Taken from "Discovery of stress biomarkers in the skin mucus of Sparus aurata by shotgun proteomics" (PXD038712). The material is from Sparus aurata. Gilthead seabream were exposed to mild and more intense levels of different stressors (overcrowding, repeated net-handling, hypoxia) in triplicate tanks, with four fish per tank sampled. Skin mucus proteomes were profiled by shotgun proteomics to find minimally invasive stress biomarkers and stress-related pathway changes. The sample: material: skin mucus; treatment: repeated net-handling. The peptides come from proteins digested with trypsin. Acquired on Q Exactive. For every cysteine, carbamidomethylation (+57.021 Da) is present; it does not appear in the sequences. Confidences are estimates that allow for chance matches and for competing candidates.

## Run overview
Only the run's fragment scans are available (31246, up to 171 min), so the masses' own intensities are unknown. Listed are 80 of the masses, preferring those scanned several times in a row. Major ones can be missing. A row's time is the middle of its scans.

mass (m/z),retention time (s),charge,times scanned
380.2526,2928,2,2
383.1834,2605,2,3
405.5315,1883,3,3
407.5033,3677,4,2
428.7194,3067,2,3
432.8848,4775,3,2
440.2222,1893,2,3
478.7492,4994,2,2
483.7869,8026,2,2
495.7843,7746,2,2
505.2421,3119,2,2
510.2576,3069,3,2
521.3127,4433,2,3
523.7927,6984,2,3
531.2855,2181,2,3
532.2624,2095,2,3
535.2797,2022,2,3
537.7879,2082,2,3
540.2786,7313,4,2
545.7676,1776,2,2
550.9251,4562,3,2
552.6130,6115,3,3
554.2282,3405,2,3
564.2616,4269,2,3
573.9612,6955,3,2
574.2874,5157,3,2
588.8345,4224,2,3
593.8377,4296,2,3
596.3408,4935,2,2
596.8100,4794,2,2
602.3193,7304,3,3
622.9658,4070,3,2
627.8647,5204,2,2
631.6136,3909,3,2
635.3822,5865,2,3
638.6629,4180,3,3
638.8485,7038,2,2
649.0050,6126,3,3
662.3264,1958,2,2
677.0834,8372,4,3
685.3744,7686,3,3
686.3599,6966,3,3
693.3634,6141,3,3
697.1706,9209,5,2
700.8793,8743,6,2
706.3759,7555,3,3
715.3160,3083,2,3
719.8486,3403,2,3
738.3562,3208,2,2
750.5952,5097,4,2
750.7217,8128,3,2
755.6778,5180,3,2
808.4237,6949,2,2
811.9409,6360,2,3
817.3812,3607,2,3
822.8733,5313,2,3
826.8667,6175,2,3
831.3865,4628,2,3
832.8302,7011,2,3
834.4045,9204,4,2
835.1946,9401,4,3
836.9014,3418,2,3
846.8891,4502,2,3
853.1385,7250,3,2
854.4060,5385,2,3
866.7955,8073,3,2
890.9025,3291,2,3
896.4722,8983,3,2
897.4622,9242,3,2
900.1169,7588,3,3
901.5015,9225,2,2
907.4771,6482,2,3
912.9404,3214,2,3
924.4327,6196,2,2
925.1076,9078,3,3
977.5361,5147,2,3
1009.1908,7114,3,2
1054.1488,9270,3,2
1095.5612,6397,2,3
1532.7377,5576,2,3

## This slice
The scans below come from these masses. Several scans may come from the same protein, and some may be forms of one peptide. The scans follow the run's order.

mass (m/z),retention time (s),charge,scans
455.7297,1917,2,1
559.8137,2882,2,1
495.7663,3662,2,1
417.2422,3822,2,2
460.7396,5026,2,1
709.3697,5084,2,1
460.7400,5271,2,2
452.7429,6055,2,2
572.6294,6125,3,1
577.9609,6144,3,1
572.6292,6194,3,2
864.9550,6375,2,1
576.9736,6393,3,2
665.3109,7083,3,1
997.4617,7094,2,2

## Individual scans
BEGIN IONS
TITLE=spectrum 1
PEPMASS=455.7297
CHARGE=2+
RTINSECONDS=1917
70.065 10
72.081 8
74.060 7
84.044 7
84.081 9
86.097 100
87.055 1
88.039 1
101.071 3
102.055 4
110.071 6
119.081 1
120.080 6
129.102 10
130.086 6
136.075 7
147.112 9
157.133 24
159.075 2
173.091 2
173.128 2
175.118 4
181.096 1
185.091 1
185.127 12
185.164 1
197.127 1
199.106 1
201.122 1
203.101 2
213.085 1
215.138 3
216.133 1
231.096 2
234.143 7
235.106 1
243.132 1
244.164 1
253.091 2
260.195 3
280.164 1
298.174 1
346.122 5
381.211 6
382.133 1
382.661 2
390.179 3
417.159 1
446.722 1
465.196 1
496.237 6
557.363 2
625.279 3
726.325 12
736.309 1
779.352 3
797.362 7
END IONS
Assignment: LATEDFSK, probability 99%
Source protein: a variant or close relative of B30.2/SPRY domain-containing protein (LOC115570627, A0A671Y2X0)
Fragment annotation: y1 at 147.112 | y2 at 234.143 | y3 at 381.211 | y4 at 496.237 | y5 at 625.279 | y6 at 726.325 | y7 at 797.362 | b2 at 185.127 | y1-H2O at 129.102 | y1-NH3 at 130.086 | y2-H2O at 216.133 | y7-H2O at 779.352 | y7-H2O 2+ at 390.179 | a2 at 157.133 | parent-H2O 2+ at 446.722 | AT internal at 173.091 | TE-CO internal at 203.101 | TE-H2O internal at 213.085 | TE internal at 231.096 | FS internal at 235.106 | TED internal at 346.122 | ATED internal at 417.159 | imm. T at 74.060 | imm. E-H2O at 84.044 | imm. K-NH3 at 84.081 | imm. L/I at 86.097 | imm. D at 88.039 | imm. E at 102.055 | imm. F at 120.080

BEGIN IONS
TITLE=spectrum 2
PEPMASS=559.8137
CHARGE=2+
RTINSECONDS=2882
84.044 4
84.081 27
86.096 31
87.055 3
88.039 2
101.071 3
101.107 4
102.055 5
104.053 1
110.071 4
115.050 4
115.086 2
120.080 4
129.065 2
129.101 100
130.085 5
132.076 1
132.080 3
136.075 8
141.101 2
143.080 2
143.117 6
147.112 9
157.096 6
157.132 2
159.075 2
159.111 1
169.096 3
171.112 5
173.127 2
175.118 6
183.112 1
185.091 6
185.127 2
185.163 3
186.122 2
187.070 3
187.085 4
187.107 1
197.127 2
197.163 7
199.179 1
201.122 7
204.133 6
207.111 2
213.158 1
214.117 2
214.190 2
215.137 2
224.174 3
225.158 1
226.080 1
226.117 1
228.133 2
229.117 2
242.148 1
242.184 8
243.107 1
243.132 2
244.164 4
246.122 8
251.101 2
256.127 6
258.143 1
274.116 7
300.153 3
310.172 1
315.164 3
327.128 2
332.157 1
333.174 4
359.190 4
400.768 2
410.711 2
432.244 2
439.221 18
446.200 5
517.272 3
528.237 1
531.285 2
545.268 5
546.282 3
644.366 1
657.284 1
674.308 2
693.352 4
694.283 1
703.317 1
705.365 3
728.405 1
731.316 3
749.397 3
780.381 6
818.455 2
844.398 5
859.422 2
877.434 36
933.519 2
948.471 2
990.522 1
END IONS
Assignment: KIPSFNVEGK, probability 99%
Source protein: a variant or close relative of B30.2/SPRY domain-containing protein (LOC115570627, A0A671Y2X0)
Fragment annotation: y1 at 147.112 | y2 at 204.133 | y3 at 333.174 | y4 at 432.244 | y5 at 546.282 | y6 at 693.352 | y7 at 780.381 | y8 at 877.434 | y8 2+ at 439.221 | y9 at 990.522 | b2 at 242.184 | y1-H2O at 129.101 | y1-NH3 at 130.085 | y2-H2O at 186.122 | y2-NH3 at 187.107 | y3-H2O at 315.164 | y8-H2O at 859.422 | b2-H2O at 224.174 | b2-NH3 at 225.158 | a1 at 101.107 | a2 at 214.190 | PSF internal at 332.157 | PSFN internal at 446.200 | PSFNV internal at 545.268 | PSFNVE internal at 674.308 | imm. E-H2O at 84.044 | imm. K-NH3 at 84.081 | imm. L/I at 86.096 | imm. N at 87.055 | imm. E at 102.055 | imm. F at 120.080

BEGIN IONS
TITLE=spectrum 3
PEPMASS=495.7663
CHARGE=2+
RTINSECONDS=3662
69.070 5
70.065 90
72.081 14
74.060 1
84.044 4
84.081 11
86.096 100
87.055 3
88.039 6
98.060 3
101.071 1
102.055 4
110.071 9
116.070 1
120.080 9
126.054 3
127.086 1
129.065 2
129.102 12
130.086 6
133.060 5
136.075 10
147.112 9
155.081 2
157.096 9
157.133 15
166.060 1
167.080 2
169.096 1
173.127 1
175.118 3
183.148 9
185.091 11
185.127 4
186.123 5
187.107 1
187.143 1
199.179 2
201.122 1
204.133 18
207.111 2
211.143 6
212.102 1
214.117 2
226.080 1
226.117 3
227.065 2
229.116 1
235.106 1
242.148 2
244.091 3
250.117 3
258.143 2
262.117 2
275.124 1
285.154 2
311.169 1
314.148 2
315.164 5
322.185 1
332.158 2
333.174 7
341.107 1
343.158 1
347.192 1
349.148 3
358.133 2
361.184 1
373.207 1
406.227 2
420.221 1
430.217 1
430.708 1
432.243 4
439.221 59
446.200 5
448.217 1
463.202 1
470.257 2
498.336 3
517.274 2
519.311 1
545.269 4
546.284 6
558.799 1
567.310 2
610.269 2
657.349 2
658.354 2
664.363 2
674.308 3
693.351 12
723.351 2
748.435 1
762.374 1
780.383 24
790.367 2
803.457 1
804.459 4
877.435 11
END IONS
Against scan 2, this peptide measures about 128.09 Da lighter. The peaks in common include scan 2's y2, y3, y4, y5, y6, y7, y8 and y8 2+.
Assignment: IPSFNVEGK, probability 99%
Source protein: a variant or close relative of B30.2/SPRY domain-containing protein (LOC115570627, A0A671Y2X0)
Fragment annotation: y1 at 147.112 | y2 at 204.133 | y3 at 333.174 | y4 at 432.243 | y5 at 546.284 | y6 at 693.351 | y7 at 780.383 | y8 at 877.435 | y8 2+ at 439.221 | b2 at 211.143 | b6 at 658.354 | y1-H2O at 129.102 | y1-NH3 at 130.086 | y2-H2O at 186.123 | y2-NH3 at 187.107 | y3-H2O at 315.164 | y7-H2O at 762.374 | y8-H2O 2+ at 430.217 | y8-NH3 2+ at 430.708 | a2 at 183.148 | PS-CO internal at 157.096 | PS-H2O internal at 167.080 | PS internal at 185.091 | VE-CO internal at 201.122 | SF-CO internal at 207.111 | NV internal at 214.117 | VE internal at 229.116 | SF internal at 235.106 | FN internal at 262.117 | PSF-H2O internal at 314.148 | PSF internal at 332.158 | NVE internal at 343.158 | SFN internal at 349.148 | FNV internal at 361.184 | PSFN internal at 446.200 | SFNV internal at 448.217 | PSFNV internal at 545.269 | PSFNVE internal at 674.308 | imm. P at 70.065 | imm. V at 72.081 | imm. E-H2O at 84.044 | imm. K-NH3 at 84.081 | imm. L/I at 86.096 | imm. N at 87.055 | imm. E at 102.055 | imm. F at 120.080

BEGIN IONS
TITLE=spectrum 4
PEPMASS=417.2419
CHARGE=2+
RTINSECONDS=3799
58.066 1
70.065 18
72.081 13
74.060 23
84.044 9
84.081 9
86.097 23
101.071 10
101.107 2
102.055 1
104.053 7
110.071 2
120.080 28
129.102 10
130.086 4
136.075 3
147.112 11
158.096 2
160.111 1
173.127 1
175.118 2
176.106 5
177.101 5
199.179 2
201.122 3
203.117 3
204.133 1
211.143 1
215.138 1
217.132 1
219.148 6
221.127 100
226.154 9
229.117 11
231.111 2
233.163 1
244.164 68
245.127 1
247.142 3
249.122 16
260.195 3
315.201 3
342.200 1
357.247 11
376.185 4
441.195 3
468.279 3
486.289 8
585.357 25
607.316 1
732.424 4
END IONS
Assignment: TFVELPK, probability 99%
Source protein: a variant or close relative of B30.2/SPRY domain-containing protein (LOC115570627, A0A671Y2X0)
Fragment annotation: y1 at 147.112 | y2 at 244.164 | y3 at 357.247 | y4 at 486.289 | y5 at 585.357 | y6 at 732.424 | b2 at 249.122 | y1-H2O at 129.102 | y1-NH3 at 130.086 | y2-H2O at 226.154 | y4-H2O at 468.279 | b2-H2O at 231.111 | a1 at 74.060 | a2 at 221.127 | VE-CO internal at 201.122 | LP internal at 211.143 | FV-CO internal at 219.148 | VE internal at 229.117 | FV internal at 247.142 | VEL internal at 342.200 | FVE internal at 376.185 | imm. P at 70.065 | imm. V at 72.081 | imm. E-H2O at 84.044 | imm. K-NH3 at 84.081 | imm. L/I at 86.097 | imm. K at 101.107 | imm. E at 102.055 | imm. F at 120.080

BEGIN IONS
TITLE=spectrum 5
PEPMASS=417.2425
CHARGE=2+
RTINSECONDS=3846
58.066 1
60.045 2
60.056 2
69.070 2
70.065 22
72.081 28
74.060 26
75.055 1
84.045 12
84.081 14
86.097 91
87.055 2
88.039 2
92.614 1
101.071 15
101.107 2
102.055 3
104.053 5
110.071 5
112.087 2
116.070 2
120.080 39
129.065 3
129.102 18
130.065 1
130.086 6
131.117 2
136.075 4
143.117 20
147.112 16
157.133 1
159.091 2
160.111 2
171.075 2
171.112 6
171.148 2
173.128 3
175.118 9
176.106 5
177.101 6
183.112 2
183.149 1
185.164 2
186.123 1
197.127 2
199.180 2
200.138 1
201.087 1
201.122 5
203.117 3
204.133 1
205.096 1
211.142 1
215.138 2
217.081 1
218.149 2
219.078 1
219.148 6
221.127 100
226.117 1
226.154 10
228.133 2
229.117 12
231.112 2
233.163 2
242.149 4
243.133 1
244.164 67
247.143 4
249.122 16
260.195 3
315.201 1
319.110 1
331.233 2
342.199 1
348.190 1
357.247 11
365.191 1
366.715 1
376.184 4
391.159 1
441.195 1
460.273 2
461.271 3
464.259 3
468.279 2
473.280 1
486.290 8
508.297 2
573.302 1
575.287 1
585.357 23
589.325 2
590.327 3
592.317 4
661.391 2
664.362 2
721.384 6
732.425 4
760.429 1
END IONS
The same precursor as scan 4. The peaks in common include that scan's b2, y1, y2, y3, y4, y5 and y6.
Assignment: TFVELPK, probability 99%
Source protein: a variant or close relative of B30.2/SPRY domain-containing protein (LOC115570627, A0A671Y2X0)
Fragment annotation: y1 at 147.112 | y2 at 244.164 | y3 at 357.247 | y4 at 486.290 | y5 at 585.357 | y6 at 732.425 | y6 2+ at 366.715 | b2 at 249.122 | b3 at 348.190 | y1-H2O at 129.102 | y1-NH3 at 130.086 | y2-H2O at 226.154 | y4-H2O at 468.279 | b2-H2O at 231.112 | a1 at 74.060 | a2 at 221.127 | LP-CO internal at 183.149 | VE-CO internal at 201.122 | LP internal at 211.142 | EL-CO internal at 215.138 | FV-CO internal at 219.148 | VE internal at 229.117 | EL internal at 243.133 | FV internal at 247.143 | VEL internal at 342.199 | FVE internal at 376.184 | imm. P at 70.065 | imm. V at 72.081 | imm. E-H2O at 84.045 | imm. K-NH3 at 84.081 | imm. L/I at 86.097 | imm. K at 101.107 | imm. E at 102.055 | imm. F at 120.080

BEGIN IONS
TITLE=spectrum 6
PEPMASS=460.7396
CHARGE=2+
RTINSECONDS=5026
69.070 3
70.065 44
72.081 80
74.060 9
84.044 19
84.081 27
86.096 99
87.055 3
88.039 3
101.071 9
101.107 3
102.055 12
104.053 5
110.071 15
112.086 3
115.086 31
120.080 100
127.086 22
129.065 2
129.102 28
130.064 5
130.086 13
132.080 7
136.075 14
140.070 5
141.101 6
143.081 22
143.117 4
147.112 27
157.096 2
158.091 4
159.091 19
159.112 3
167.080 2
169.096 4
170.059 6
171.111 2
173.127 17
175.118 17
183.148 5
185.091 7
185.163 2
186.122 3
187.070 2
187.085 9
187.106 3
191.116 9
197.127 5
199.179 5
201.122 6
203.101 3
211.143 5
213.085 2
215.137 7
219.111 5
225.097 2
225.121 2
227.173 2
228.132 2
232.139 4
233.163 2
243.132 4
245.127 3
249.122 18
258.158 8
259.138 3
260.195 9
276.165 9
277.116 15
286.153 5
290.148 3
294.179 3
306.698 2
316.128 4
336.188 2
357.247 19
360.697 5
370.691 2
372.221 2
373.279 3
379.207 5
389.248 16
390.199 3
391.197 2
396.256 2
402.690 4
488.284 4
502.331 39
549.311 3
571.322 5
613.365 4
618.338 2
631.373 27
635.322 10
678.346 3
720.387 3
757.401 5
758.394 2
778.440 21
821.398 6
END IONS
Assignment: VWM(+15.99)MPLK, probability 90% / VWMM(+15.99)PLK, probability 5%
Same sequence; the site is what is uncertain.
Source protein: B30.2/SPRY domain-containing protein (LOC115570627, A0A671Y2X0)
Fragment annotation, taking the likeliest candidate: y1 at 147.112 | y2 at 260.195 | y3 at 357.247 | y4 at 488.284 | y5 at 635.322 | y6 at 821.398 | b2 at 286.153 | y1-H2O at 129.102 | y1-NH3 at 130.086 | y5-CH4SO at 571.322 | y6-CH4SO at 757.401 | y6-NH3 2+ at 402.690 | a2 at 258.158 | imm. P at 70.065 | imm. V at 72.081 | imm. K-NH3 at 84.081 | imm. L/I at 86.096 | imm. K at 101.107 | imm. M at 104.053 | imm. W at 159.091

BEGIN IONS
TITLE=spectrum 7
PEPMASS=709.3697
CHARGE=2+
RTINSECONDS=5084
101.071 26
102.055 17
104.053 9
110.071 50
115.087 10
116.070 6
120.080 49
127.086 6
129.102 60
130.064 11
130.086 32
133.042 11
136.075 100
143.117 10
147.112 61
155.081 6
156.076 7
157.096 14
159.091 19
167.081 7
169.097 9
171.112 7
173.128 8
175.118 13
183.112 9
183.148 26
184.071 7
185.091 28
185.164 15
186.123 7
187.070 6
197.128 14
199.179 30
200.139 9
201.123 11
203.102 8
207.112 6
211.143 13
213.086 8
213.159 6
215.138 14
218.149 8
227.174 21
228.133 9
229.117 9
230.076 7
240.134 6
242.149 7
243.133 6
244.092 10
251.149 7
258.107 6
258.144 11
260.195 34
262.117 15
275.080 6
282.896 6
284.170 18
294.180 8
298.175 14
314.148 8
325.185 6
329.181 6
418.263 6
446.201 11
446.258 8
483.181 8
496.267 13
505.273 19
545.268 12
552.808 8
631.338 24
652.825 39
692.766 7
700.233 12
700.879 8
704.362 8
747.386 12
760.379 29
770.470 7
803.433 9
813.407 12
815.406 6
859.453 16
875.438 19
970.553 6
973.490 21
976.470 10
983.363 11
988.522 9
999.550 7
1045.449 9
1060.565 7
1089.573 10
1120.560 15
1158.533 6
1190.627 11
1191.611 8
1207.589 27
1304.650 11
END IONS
Assignment: IPSFNVEGQADIK, probability 99%
Source protein: B30.2/SPRY domain-containing protein (LOC115570627, A0A671Y2X0)
Fragment annotation: y1 at 147.112 | y2 at 260.195 | y4 at 446.258 | y6 at 631.338 | y7 at 760.379 | y8 at 859.453 | y9 at 973.490 | y10 at 1120.560 | y11 at 1207.589 | y12 at 1304.650 | y12 2+ at 652.825 | b2 at 211.143 | b3 at 298.175 | b11 at 1158.533 | y1-H2O at 129.102 | y1-NH3 at 130.086 | a2 at 183.148 | PSFN internal at 446.201 | PSFNV internal at 545.268 | imm. Q at 101.071 | imm. E at 102.055 | imm. F at 120.080

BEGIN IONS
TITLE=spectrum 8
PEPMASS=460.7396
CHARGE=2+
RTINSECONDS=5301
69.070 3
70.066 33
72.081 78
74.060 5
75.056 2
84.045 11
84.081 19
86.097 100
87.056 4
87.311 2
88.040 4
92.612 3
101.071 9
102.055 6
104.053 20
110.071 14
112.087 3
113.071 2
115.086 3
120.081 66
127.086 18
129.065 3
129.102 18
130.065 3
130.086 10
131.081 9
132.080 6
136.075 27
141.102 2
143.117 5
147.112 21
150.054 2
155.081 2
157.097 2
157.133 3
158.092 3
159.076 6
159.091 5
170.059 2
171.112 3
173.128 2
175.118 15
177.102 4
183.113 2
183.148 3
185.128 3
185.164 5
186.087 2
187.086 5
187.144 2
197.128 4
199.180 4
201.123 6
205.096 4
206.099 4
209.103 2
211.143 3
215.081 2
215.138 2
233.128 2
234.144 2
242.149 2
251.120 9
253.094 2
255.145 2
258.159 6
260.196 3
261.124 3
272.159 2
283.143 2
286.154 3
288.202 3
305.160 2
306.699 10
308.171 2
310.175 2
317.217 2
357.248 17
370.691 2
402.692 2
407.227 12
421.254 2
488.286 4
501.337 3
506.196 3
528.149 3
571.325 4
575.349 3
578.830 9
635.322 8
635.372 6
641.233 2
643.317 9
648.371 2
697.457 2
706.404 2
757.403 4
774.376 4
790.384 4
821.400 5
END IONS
The same precursor as scan 6, but 5 min later. Shared peaks include that scan's b2, y1, y2, y3, y4, y5 and y6.
Assignment: VWM(+15.99)MPLK, probability 95%
Source protein: B30.2/SPRY domain-containing protein (LOC115570627, A0A671Y2X0)
Fragment annotation: y1 at 147.112 | y2 at 260.196 | y3 at 357.248 | y4 at 488.286 | y5 at 635.322 | y6 at 821.400 | b2 at 286.154 | y1-H2O at 129.102 | y1-NH3 at 130.086 | y5-CH4SO at 571.325 | y6-CH4SO at 757.403 | y6-NH3 2+ at 402.692 | a2 at 258.159 | PL-CO internal at 183.148 | PL internal at 211.143 | imm. P at 70.066 | imm. V at 72.081 | imm. K-NH3 at 84.081 | imm. L/I at 86.097 | imm. M at 104.053 | imm. W at 159.091

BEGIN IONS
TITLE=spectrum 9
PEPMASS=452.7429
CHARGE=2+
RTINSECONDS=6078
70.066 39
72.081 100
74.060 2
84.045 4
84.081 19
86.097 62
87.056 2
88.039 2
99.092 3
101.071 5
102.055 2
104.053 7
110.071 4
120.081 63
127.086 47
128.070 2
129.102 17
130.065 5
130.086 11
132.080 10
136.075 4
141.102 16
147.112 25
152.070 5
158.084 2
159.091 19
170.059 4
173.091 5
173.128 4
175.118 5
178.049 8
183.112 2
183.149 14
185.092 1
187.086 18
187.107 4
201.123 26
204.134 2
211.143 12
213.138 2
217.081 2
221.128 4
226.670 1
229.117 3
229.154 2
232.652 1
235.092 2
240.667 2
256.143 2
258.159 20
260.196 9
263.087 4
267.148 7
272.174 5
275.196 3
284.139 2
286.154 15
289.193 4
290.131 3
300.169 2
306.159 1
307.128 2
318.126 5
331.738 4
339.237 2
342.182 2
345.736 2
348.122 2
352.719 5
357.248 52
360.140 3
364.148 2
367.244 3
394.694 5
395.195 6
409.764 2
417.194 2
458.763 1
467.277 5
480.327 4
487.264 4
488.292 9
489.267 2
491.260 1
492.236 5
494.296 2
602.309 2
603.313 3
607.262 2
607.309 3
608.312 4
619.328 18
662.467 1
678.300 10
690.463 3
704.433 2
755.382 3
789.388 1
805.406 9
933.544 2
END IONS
Against scan 6, the neutral mass is about 15.99 Da lighter. Shared peaks include that scan's b2, y1, y2, y3 and y4. Moved by the same mass: that scan's y5 to 619.328, y6 to 805.406.
Assignment: VWMMPLK, probability 99%
Source protein: B30.2/SPRY domain-containing protein (LOC115570627, A0A671Y2X0)
Fragment annotation: y1 at 147.112 | y2 at 260.196 | y3 at 357.248 | y4 at 488.292 | y5 at 619.328 | y6 at 805.406 | b2 at 286.154 | b3 at 417.194 | y1-H2O at 129.102 | y1-NH3 at 130.086 | y3-H2O at 339.237 | y6-NH3 2+ at 394.694 | a2 at 258.159 | PL-CO internal at 183.149 | PL internal at 211.143 | MM-CO internal at 235.092 | MM internal at 263.087 | WM-CO internal at 290.131 | WM internal at 318.126 | MPL internal at 342.182 | MMP internal at 360.140 | imm. P at 70.066 | imm. V at 72.081 | imm. K-NH3 at 84.081 | imm. L/I at 86.097 | imm. M at 104.053 | imm. W at 159.091

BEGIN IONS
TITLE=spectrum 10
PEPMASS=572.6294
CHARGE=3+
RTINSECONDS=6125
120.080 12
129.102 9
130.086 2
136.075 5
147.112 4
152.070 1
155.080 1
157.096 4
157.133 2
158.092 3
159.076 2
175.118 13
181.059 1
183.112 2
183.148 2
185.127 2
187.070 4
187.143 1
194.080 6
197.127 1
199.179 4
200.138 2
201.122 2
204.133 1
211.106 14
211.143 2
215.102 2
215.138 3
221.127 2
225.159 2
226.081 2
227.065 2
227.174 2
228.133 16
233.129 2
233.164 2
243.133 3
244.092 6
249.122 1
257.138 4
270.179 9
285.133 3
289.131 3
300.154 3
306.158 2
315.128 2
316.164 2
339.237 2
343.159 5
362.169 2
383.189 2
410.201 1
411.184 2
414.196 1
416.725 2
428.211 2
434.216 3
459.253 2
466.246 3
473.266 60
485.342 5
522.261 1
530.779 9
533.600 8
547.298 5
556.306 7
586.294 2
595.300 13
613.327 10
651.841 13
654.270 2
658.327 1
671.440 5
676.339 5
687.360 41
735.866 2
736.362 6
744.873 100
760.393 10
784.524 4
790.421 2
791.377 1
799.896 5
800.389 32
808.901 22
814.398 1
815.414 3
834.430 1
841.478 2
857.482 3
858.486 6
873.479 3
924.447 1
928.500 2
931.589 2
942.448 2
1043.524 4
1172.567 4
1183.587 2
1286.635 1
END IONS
Assignment: VQDALEDLREIQMR, probability 99%
Source protein: a variant or close relative of B30.2/SPRY domain-containing protein (LOC115570627, A0A671Y2X0)
Fragment annotation: y1 at 175.118 | y2 at 306.158 | y3 at 434.216 | y4 at 547.298 | y5 at 676.339 | y6 2+ at 416.725 | y7 2+ at 473.266 | y8 2+ at 530.779 | y9 2+ at 595.300 | y10 2+ at 651.841 | y11 2+ at 687.360 | y12 2+ at 744.873 | y13 2+ at 808.901 | b2 at 228.133 | b3 at 343.159 | b4 at 414.196 | y1-NH3 at 158.092 | y2-NH3 at 289.131 | y5-H2O at 658.327 | y6-NH3 at 815.414 | y7-NH3 at 928.500 | y8-NH3 at 1043.524 | y8-NH3 2+ at 522.261 | y9-NH3 at 1172.567 | y9-H2O 2+ at 586.294 | y12-H2O 2+ at 735.866 | y12-NH3 2+ at 736.362 | y13-H2O 2+ at 799.896 | y13-NH3 2+ at 800.389 | b2-NH3 at 211.106 | a2 at 200.138 | AL-CO internal at 157.133 | DA-CO internal at 159.076 | AL internal at 185.127 | DA internal at 187.070 | LE-CO internal at 215.138 | LE internal at 243.133 | QD internal at 244.092 | DAL internal at 300.154 | QDA internal at 315.128 | QDAL internal at 428.211

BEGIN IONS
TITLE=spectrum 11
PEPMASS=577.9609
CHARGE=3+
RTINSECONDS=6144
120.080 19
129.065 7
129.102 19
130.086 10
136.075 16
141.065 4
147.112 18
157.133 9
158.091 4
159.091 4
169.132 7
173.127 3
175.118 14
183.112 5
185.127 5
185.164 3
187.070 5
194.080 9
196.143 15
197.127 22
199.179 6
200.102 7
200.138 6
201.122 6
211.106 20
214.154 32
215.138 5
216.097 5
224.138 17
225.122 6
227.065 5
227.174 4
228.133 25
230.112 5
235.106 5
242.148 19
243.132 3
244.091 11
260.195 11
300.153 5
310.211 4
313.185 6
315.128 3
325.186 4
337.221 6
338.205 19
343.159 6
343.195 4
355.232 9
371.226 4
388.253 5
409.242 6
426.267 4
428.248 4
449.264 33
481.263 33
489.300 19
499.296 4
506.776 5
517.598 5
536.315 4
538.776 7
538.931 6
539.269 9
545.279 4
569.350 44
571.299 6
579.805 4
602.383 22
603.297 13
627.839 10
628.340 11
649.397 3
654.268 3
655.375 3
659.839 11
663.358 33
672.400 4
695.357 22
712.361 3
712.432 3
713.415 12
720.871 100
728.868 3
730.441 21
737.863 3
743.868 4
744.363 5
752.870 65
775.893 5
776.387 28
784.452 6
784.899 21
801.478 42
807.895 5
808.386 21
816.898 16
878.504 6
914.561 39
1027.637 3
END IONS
Compared with scan 10, the neutral mass is about 15.99 Da heavier. Recurring here: scan 10's b2, b3 and y1. Moved by the same mass, divided by the ion's charge: that scan's y7 2+ to 481.263, y8 2+ to 538.776, y9 2+ to 603.297, y10 2+ to 659.839, y11 2+ to 695.357.
Assignment: VQDALEDLREIQM(+15.99)R, probability 99%
Source protein: a variant or close relative of B30.2/SPRY domain-containing protein (LOC115570627, A0A671Y2X0)
Fragment annotation: y1 at 175.118 | y7 2+ at 481.263 | y8 2+ at 538.776 | y9 2+ at 603.297 | y10 2+ at 659.839 | y11 2+ at 695.357 | y12 2+ at 752.870 | y13 2+ at 816.898 | b2 at 228.133 | b3 at 343.159 | y1-NH3 at 158.091 | y4-CH4SO at 499.296 | y5-CH4SO at 628.340 | y7-CH4SO 2+ at 449.264 | y8-CH4SO 2+ at 506.776 | y9-CH4SO 2+ at 571.299 | y10-CH4SO 2+ at 627.839 | y11-CH4SO 2+ at 663.358 | y12-CH4SO 2+ at 720.871 | y12-H2O 2+ at 743.868 | y12-NH3 2+ at 744.363 | y13-CH4SO 2+ at 784.899 | y13-H2O 2+ at 807.895 | y13-NH3 2+ at 808.386 | b2-NH3 at 211.106 | a2 at 200.138 | DAL internal at 300.153 | QDA internal at 315.128

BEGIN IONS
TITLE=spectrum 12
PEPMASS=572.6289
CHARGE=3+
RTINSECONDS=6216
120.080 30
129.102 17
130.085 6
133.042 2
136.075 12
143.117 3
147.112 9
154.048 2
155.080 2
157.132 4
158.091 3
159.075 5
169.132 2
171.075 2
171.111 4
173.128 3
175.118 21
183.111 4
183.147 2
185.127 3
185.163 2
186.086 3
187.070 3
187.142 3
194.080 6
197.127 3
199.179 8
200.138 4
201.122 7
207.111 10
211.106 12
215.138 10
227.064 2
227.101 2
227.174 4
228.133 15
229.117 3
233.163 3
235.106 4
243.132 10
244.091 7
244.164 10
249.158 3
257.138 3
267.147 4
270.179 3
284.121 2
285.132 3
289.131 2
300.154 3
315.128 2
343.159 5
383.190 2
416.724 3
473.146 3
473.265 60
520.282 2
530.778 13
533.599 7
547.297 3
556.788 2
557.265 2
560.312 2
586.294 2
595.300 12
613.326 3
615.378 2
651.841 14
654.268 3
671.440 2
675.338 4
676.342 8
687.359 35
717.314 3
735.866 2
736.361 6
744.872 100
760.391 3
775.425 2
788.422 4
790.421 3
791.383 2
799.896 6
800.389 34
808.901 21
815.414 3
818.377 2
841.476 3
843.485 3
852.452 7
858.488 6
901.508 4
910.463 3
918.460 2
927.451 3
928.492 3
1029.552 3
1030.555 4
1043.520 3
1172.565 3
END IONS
The same precursor as scan 10, but 2 min later. The peaks in common include that scan's y6 2+, y7 2+, y8 2+, y9 2+, y10 2+, y11 2+, y12 2+ and y13 2+.
Assignment: VQDALEDLREIQMR, probability 99%
Source protein: a variant or close relative of B30.2/SPRY domain-containing protein (LOC115570627, A0A671Y2X0)
Fragment annotation: y1 at 175.118 | y4 at 547.297 | y5 at 676.342 | y6 2+ at 416.724 | y7 2+ at 473.265 | y8 2+ at 530.778 | y9 2+ at 595.300 | y10 2+ at 651.841 | y11 2+ at 687.359 | y12 2+ at 744.872 | y13 2+ at 808.901 | b2 at 228.133 | b3 at 343.159 | y1-NH3 at 158.091 | y2-NH3 at 289.131 | y6-NH3 at 815.414 | y7-NH3 at 928.492 | y8-NH3 at 1043.520 | y9-NH3 at 1172.565 | y9-H2O 2+ at 586.294 | y12-H2O 2+ at 735.866 | y12-NH3 2+ at 736.361 | y13-H2O 2+ at 799.896 | y13-NH3 2+ at 800.389 | b2-NH3 at 211.106 | a2 at 200.138 | AL-CO internal at 157.132 | DA-CO internal at 159.075 | AL internal at 185.127 | DA internal at 187.070 | DL-CO internal at 201.122 | LE-CO internal at 215.138 | DL internal at 229.117 | LE internal at 243.132 | QD internal at 244.091 | DAL internal at 300.154 | QDA internal at 315.128

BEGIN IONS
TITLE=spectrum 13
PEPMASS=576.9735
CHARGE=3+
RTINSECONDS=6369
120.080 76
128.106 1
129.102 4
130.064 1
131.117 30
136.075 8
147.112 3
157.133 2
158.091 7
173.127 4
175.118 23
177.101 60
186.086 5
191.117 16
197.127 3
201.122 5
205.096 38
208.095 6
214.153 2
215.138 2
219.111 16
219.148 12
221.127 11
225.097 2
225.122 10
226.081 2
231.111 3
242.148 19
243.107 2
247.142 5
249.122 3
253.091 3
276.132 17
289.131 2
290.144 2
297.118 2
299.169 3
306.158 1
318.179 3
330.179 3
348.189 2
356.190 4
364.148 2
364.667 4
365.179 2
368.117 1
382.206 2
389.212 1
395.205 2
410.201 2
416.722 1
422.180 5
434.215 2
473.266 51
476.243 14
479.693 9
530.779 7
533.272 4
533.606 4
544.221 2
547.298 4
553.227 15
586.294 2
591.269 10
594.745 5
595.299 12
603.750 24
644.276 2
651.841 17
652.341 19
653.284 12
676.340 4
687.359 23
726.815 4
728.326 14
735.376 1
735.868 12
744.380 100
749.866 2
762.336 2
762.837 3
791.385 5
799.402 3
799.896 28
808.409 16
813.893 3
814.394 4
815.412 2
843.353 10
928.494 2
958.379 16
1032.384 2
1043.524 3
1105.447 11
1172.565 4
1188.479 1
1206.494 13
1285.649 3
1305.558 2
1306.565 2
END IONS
Assignment: LQNALEDLREIQMR, probability 99%
Source protein: B30.2/SPRY domain-containing protein (LOC115570627, A0A671Y2X0)
Fragment annotation: y1 at 175.118 | y2 at 306.158 | y3 at 434.215 | y4 at 547.298 | y5 at 676.340 | y6 2+ at 416.722 | y7 2+ at 473.266 | y8 2+ at 530.779 | y9 2+ at 595.299 | y10 2+ at 651.841 | y11 2+ at 687.359 | y12 2+ at 744.380 | y13 2+ at 808.409 | b2 at 242.148 | b3 at 356.190 | y1-NH3 at 158.091 | y2-NH3 at 289.131 | y6-NH3 at 815.412 | y7-NH3 at 928.494 | y8-NH3 at 1043.524 | y9-NH3 at 1172.565 | y9-H2O 2+ at 586.294 | y10-NH3 at 1285.649 | y12-H2O 2+ at 735.376 | y12-NH3 2+ at 735.868 | y13-H2O 2+ at 799.402 | y13-NH3 2+ at 799.896 | b2-NH3 at 225.122 | b4-NH3 at 410.201 | a2 at 214.153 | NA internal at 186.086 | QN internal at 243.107 | NAL internal at 299.169 | y10 2+ M+1 at 652.341
Likely also present: GFAFVTFDDHDSVDR/3 at m/z 576.59, with b2 at 205.096 | b3 at 276.132 | y2 at 290.144 | y3 at 389.212 | y4 at 476.243 | y5 at 591.269 | y6 at 728.326 | y7 at 843.353 | y8 at 958.379 | y9 at 1105.447 | y10 at 1206.494 | y11 at 1305.558

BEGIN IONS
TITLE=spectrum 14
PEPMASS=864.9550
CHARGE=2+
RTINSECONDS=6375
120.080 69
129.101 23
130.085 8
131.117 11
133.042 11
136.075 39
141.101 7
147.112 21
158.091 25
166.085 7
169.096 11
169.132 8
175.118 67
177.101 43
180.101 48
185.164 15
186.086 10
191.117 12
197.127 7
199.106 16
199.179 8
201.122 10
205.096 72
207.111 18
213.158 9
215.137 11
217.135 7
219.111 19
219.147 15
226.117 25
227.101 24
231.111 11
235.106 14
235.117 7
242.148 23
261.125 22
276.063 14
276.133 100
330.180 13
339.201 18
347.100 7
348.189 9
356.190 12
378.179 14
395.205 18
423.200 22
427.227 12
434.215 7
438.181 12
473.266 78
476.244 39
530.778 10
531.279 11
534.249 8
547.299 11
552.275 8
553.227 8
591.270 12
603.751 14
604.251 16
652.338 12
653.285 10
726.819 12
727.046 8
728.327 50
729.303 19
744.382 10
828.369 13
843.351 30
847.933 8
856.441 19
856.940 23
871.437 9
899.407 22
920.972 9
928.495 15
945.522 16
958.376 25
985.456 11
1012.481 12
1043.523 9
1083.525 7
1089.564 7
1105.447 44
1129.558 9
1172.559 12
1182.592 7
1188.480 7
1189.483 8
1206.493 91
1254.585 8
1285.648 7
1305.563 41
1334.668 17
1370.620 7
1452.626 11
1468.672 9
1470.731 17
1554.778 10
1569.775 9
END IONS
The same neutral mass as scan 13, in a different charge state and at about the same time. The peaks in common include that scan's b2, b3, y1, y3, y4, y7 2+, y8 2+ and y12 2+.
Assignment: LQNALEDLREIQMR, probability 99%
Source protein: B30.2/SPRY domain-containing protein (LOC115570627, A0A671Y2X0)
Fragment annotation: y1 at 175.118 | y3 at 434.215 | y4 at 547.299 | y7 at 945.522 | y7 2+ at 473.266 | y8 2+ at 530.778 | y12 2+ at 744.382 | b2 at 242.148 | b3 at 356.190 | b4 at 427.227 | b10 at 1182.592 | b13 at 1554.778 | y1-NH3 at 158.091 | y7-NH3 at 928.495 | y8-NH3 at 1043.523 | y9-NH3 at 1172.559 | y10-NH3 at 1285.648 | y12-NH3 at 1470.731 | parent-NH3 2+ at 856.441 | y8 2+ M+1 at 531.279 | parent-NH3 2+ M+1 at 856.940
Likely also present: GFAFVTFDDHDSVDR/2 at m/z 864.39, with b2 at 205.096 | b3 at 276.133 | b4 at 423.200 | y4 at 476.244 | y5 at 591.270 | y6 at 728.327 | y7 at 843.351 | y8 at 958.376 | y9 at 1105.447 | y10 at 1206.493 | y11 at 1305.563 | y12 at 1452.626

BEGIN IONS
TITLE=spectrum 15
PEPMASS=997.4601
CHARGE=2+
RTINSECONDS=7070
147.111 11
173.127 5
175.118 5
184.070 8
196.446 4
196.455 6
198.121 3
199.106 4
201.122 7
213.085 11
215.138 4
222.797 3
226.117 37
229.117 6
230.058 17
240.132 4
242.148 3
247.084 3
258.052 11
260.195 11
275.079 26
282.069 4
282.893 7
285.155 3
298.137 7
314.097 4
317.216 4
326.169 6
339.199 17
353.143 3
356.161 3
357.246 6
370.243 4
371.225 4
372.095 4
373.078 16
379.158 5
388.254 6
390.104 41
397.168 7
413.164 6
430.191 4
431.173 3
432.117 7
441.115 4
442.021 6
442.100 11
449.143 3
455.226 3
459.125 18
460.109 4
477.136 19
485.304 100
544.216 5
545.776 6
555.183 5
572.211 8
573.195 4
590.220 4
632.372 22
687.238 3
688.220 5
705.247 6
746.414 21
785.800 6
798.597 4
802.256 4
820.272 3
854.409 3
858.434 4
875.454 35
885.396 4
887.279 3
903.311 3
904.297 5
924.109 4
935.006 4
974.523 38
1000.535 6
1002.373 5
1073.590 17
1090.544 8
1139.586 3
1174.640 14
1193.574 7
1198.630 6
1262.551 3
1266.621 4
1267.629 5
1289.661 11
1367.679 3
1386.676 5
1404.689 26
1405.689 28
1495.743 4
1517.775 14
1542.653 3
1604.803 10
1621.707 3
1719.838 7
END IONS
Assignment: CNDSLDDTVVQ(+0.98)NFPQIK, probability 90% / CNDSLDDTVVQN(+0.98)FPQIK, probability 5%
Same sequence; the site is what is uncertain.
Source protein: a variant or close relative of B30.2/SPRY domain-containing protein (LOC115570627, A0A671Y2X0)
Fragment annotation, taking the likeliest candidate: y1 at 147.111 | y2 at 260.195 | y3 at 388.254 | y4 at 485.304 | y5 at 632.372 | y6 at 746.414 | y7 at 875.454 | y8 at 974.523 | y9 at 1073.590 | y10 at 1174.640 | y11 at 1289.661 | y12 at 1404.689 | y13 at 1517.775 | y14 at 1604.803 | y15 at 1719.838 | b2 at 275.079 | b3 at 390.104 | b4 at 477.136 | b5 at 590.220 | b6 at 705.247 | b7 at 820.272 | y3-H2O at 370.243 | y3-NH3 at 371.225 | y7-NH3 at 858.434 | y12-H2O at 1386.676 | b2-NH3 at 258.052 | b3-H2O at 372.095 | b3-NH3 at 373.078 | b4-H2O at 459.125 | b4-NH3 at 460.109 | b5-H2O at 572.211 | b5-NH3 at 573.195 | b6-H2O at 687.238 | b6-NH3 at 688.220 | b7-H2O at 802.256 | b8-H2O at 903.311 | b8-NH3 at 904.297 | b9-H2O at 1002.373 | a2 at 247.084 | a4 at 449.143 | SL-CO internal at 173.127 | PQ-CO internal at 198.121 | SL internal at 201.122 | PQ internal at 226.117 | LD internal at 229.117 | QI internal at 242.148 | PQI internal at 339.199 | NDSL internal at 430.191 | DSLD internal at 431.173 | y12 M+1 at 1405.689

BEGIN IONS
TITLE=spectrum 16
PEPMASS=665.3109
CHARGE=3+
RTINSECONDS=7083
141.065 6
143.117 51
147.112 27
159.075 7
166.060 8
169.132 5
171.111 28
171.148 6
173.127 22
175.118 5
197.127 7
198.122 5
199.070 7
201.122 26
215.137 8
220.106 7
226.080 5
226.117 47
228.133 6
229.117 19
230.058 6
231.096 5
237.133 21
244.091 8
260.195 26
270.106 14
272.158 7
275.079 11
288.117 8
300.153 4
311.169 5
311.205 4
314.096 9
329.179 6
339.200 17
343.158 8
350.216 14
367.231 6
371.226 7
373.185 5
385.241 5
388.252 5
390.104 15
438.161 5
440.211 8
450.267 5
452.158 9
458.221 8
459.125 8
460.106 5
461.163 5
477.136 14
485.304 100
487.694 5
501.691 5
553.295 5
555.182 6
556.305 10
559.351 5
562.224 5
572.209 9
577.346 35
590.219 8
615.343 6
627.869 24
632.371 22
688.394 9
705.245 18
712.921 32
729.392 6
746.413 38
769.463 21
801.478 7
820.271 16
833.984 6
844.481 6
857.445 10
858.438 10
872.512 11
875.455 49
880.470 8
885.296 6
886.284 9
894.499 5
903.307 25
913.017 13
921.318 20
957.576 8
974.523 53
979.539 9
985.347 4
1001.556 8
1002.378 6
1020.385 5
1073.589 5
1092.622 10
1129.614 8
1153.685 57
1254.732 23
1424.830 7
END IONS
The same neutral mass as scan 15, in a different charge state and at about the same time. Recurring here: that scan's y2, y3, y4, y5, y6, y7, y8 and y9.
Assignment: CNDSLDDTVVQ(+0.98)NFPQIK, probability 95%
Source protein: a variant or close relative of B30.2/SPRY domain-containing protein (LOC115570627, A0A671Y2X0)
Fragment annotation: y1 at 147.112 | y2 at 260.195 | y3 at 388.252 | y4 at 485.304 | y5 at 632.371 | y6 at 746.413 | y7 at 875.455 | y8 at 974.523 | y9 at 1073.589 | b2 at 275.079 | b3 at 390.104 | b4 at 477.136 | b5 at 590.219 | b6 at 705.245 | b7 at 820.271 | b8 at 921.318 | b9 at 1020.385 | y3-NH3 at 371.226 | y5-NH3 at 615.343 | y6-NH3 at 729.392 | b4-H2O at 459.125 | b4-NH3 at 460.106 | b5-H2O at 572.209 | b8-H2O at 903.307 | b9-H2O at 1002.378 | a5 at 562.224 | PQI internal at 339.200 | VQ(+0.98)N internal at 343.158 | FPQ internal at 373.185

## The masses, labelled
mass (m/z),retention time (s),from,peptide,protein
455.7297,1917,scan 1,LATEDFSK,a variant or close relative of B30.2/SPRY domain-containing protein (A0A671Y2X0)
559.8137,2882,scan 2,KIPSFNVEGK,a variant or close relative of B30.2/SPRY domain-containing protein (A0A671Y2X0)
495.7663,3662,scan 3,IPSFNVEGK,a variant or close relative of B30.2/SPRY domain-containing protein (A0A671Y2X0)
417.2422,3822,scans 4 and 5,TFVELPK,a variant or close relative of B30.2/SPRY domain-containing protein (A0A671Y2X0)
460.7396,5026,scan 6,VWM(+15.99)MPLK (site uncertain),B30.2/SPRY domain-containing protein (A0A671Y2X0)
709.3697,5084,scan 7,IPSFNVEGQADIK,B30.2/SPRY domain-containing protein (A0A671Y2X0)
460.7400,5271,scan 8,VWM(+15.99)MPLK,B30.2/SPRY domain-containing protein (A0A671Y2X0)
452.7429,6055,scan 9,VWMMPLK,B30.2/SPRY domain-containing protein (A0A671Y2X0)
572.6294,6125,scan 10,VQDALEDLREIQMR,a variant or close relative of B30.2/SPRY domain-containing protein (A0A671Y2X0)
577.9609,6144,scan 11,VQDALEDLREIQM(+15.99)R,a variant or close relative of B30.2/SPRY domain-containing protein (A0A671Y2X0)
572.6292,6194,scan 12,VQDALEDLREIQMR,a variant or close relative of B30.2/SPRY domain-containing protein (A0A671Y2X0)
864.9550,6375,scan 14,LQNALEDLREIQMR,B30.2/SPRY domain-containing protein (A0A671Y2X0)
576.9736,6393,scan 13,LQNALEDLREIQMR,B30.2/SPRY domain-containing protein (A0A671Y2X0)
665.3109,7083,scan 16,CNDSLDDTVVQ(+0.98)NFPQIK,a variant or close relative of B30.2/SPRY domain-containing protein (A0A671Y2X0)
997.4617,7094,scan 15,CNDSLDDTVVQ(+0.98)NFPQIK (site uncertain),a variant or close relative of B30.2/SPRY domain-containing protein (A0A671Y2X0)

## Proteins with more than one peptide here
- Scans 1, 2, 3, 4, 5, 6, 7, 8, 9, 10, 11, 12, 13, 14, 15 and 16: 9 peptides of B30.2/SPRY domain-containing protein (LOC115570627, A0A671Y2X0) or of its close relatives.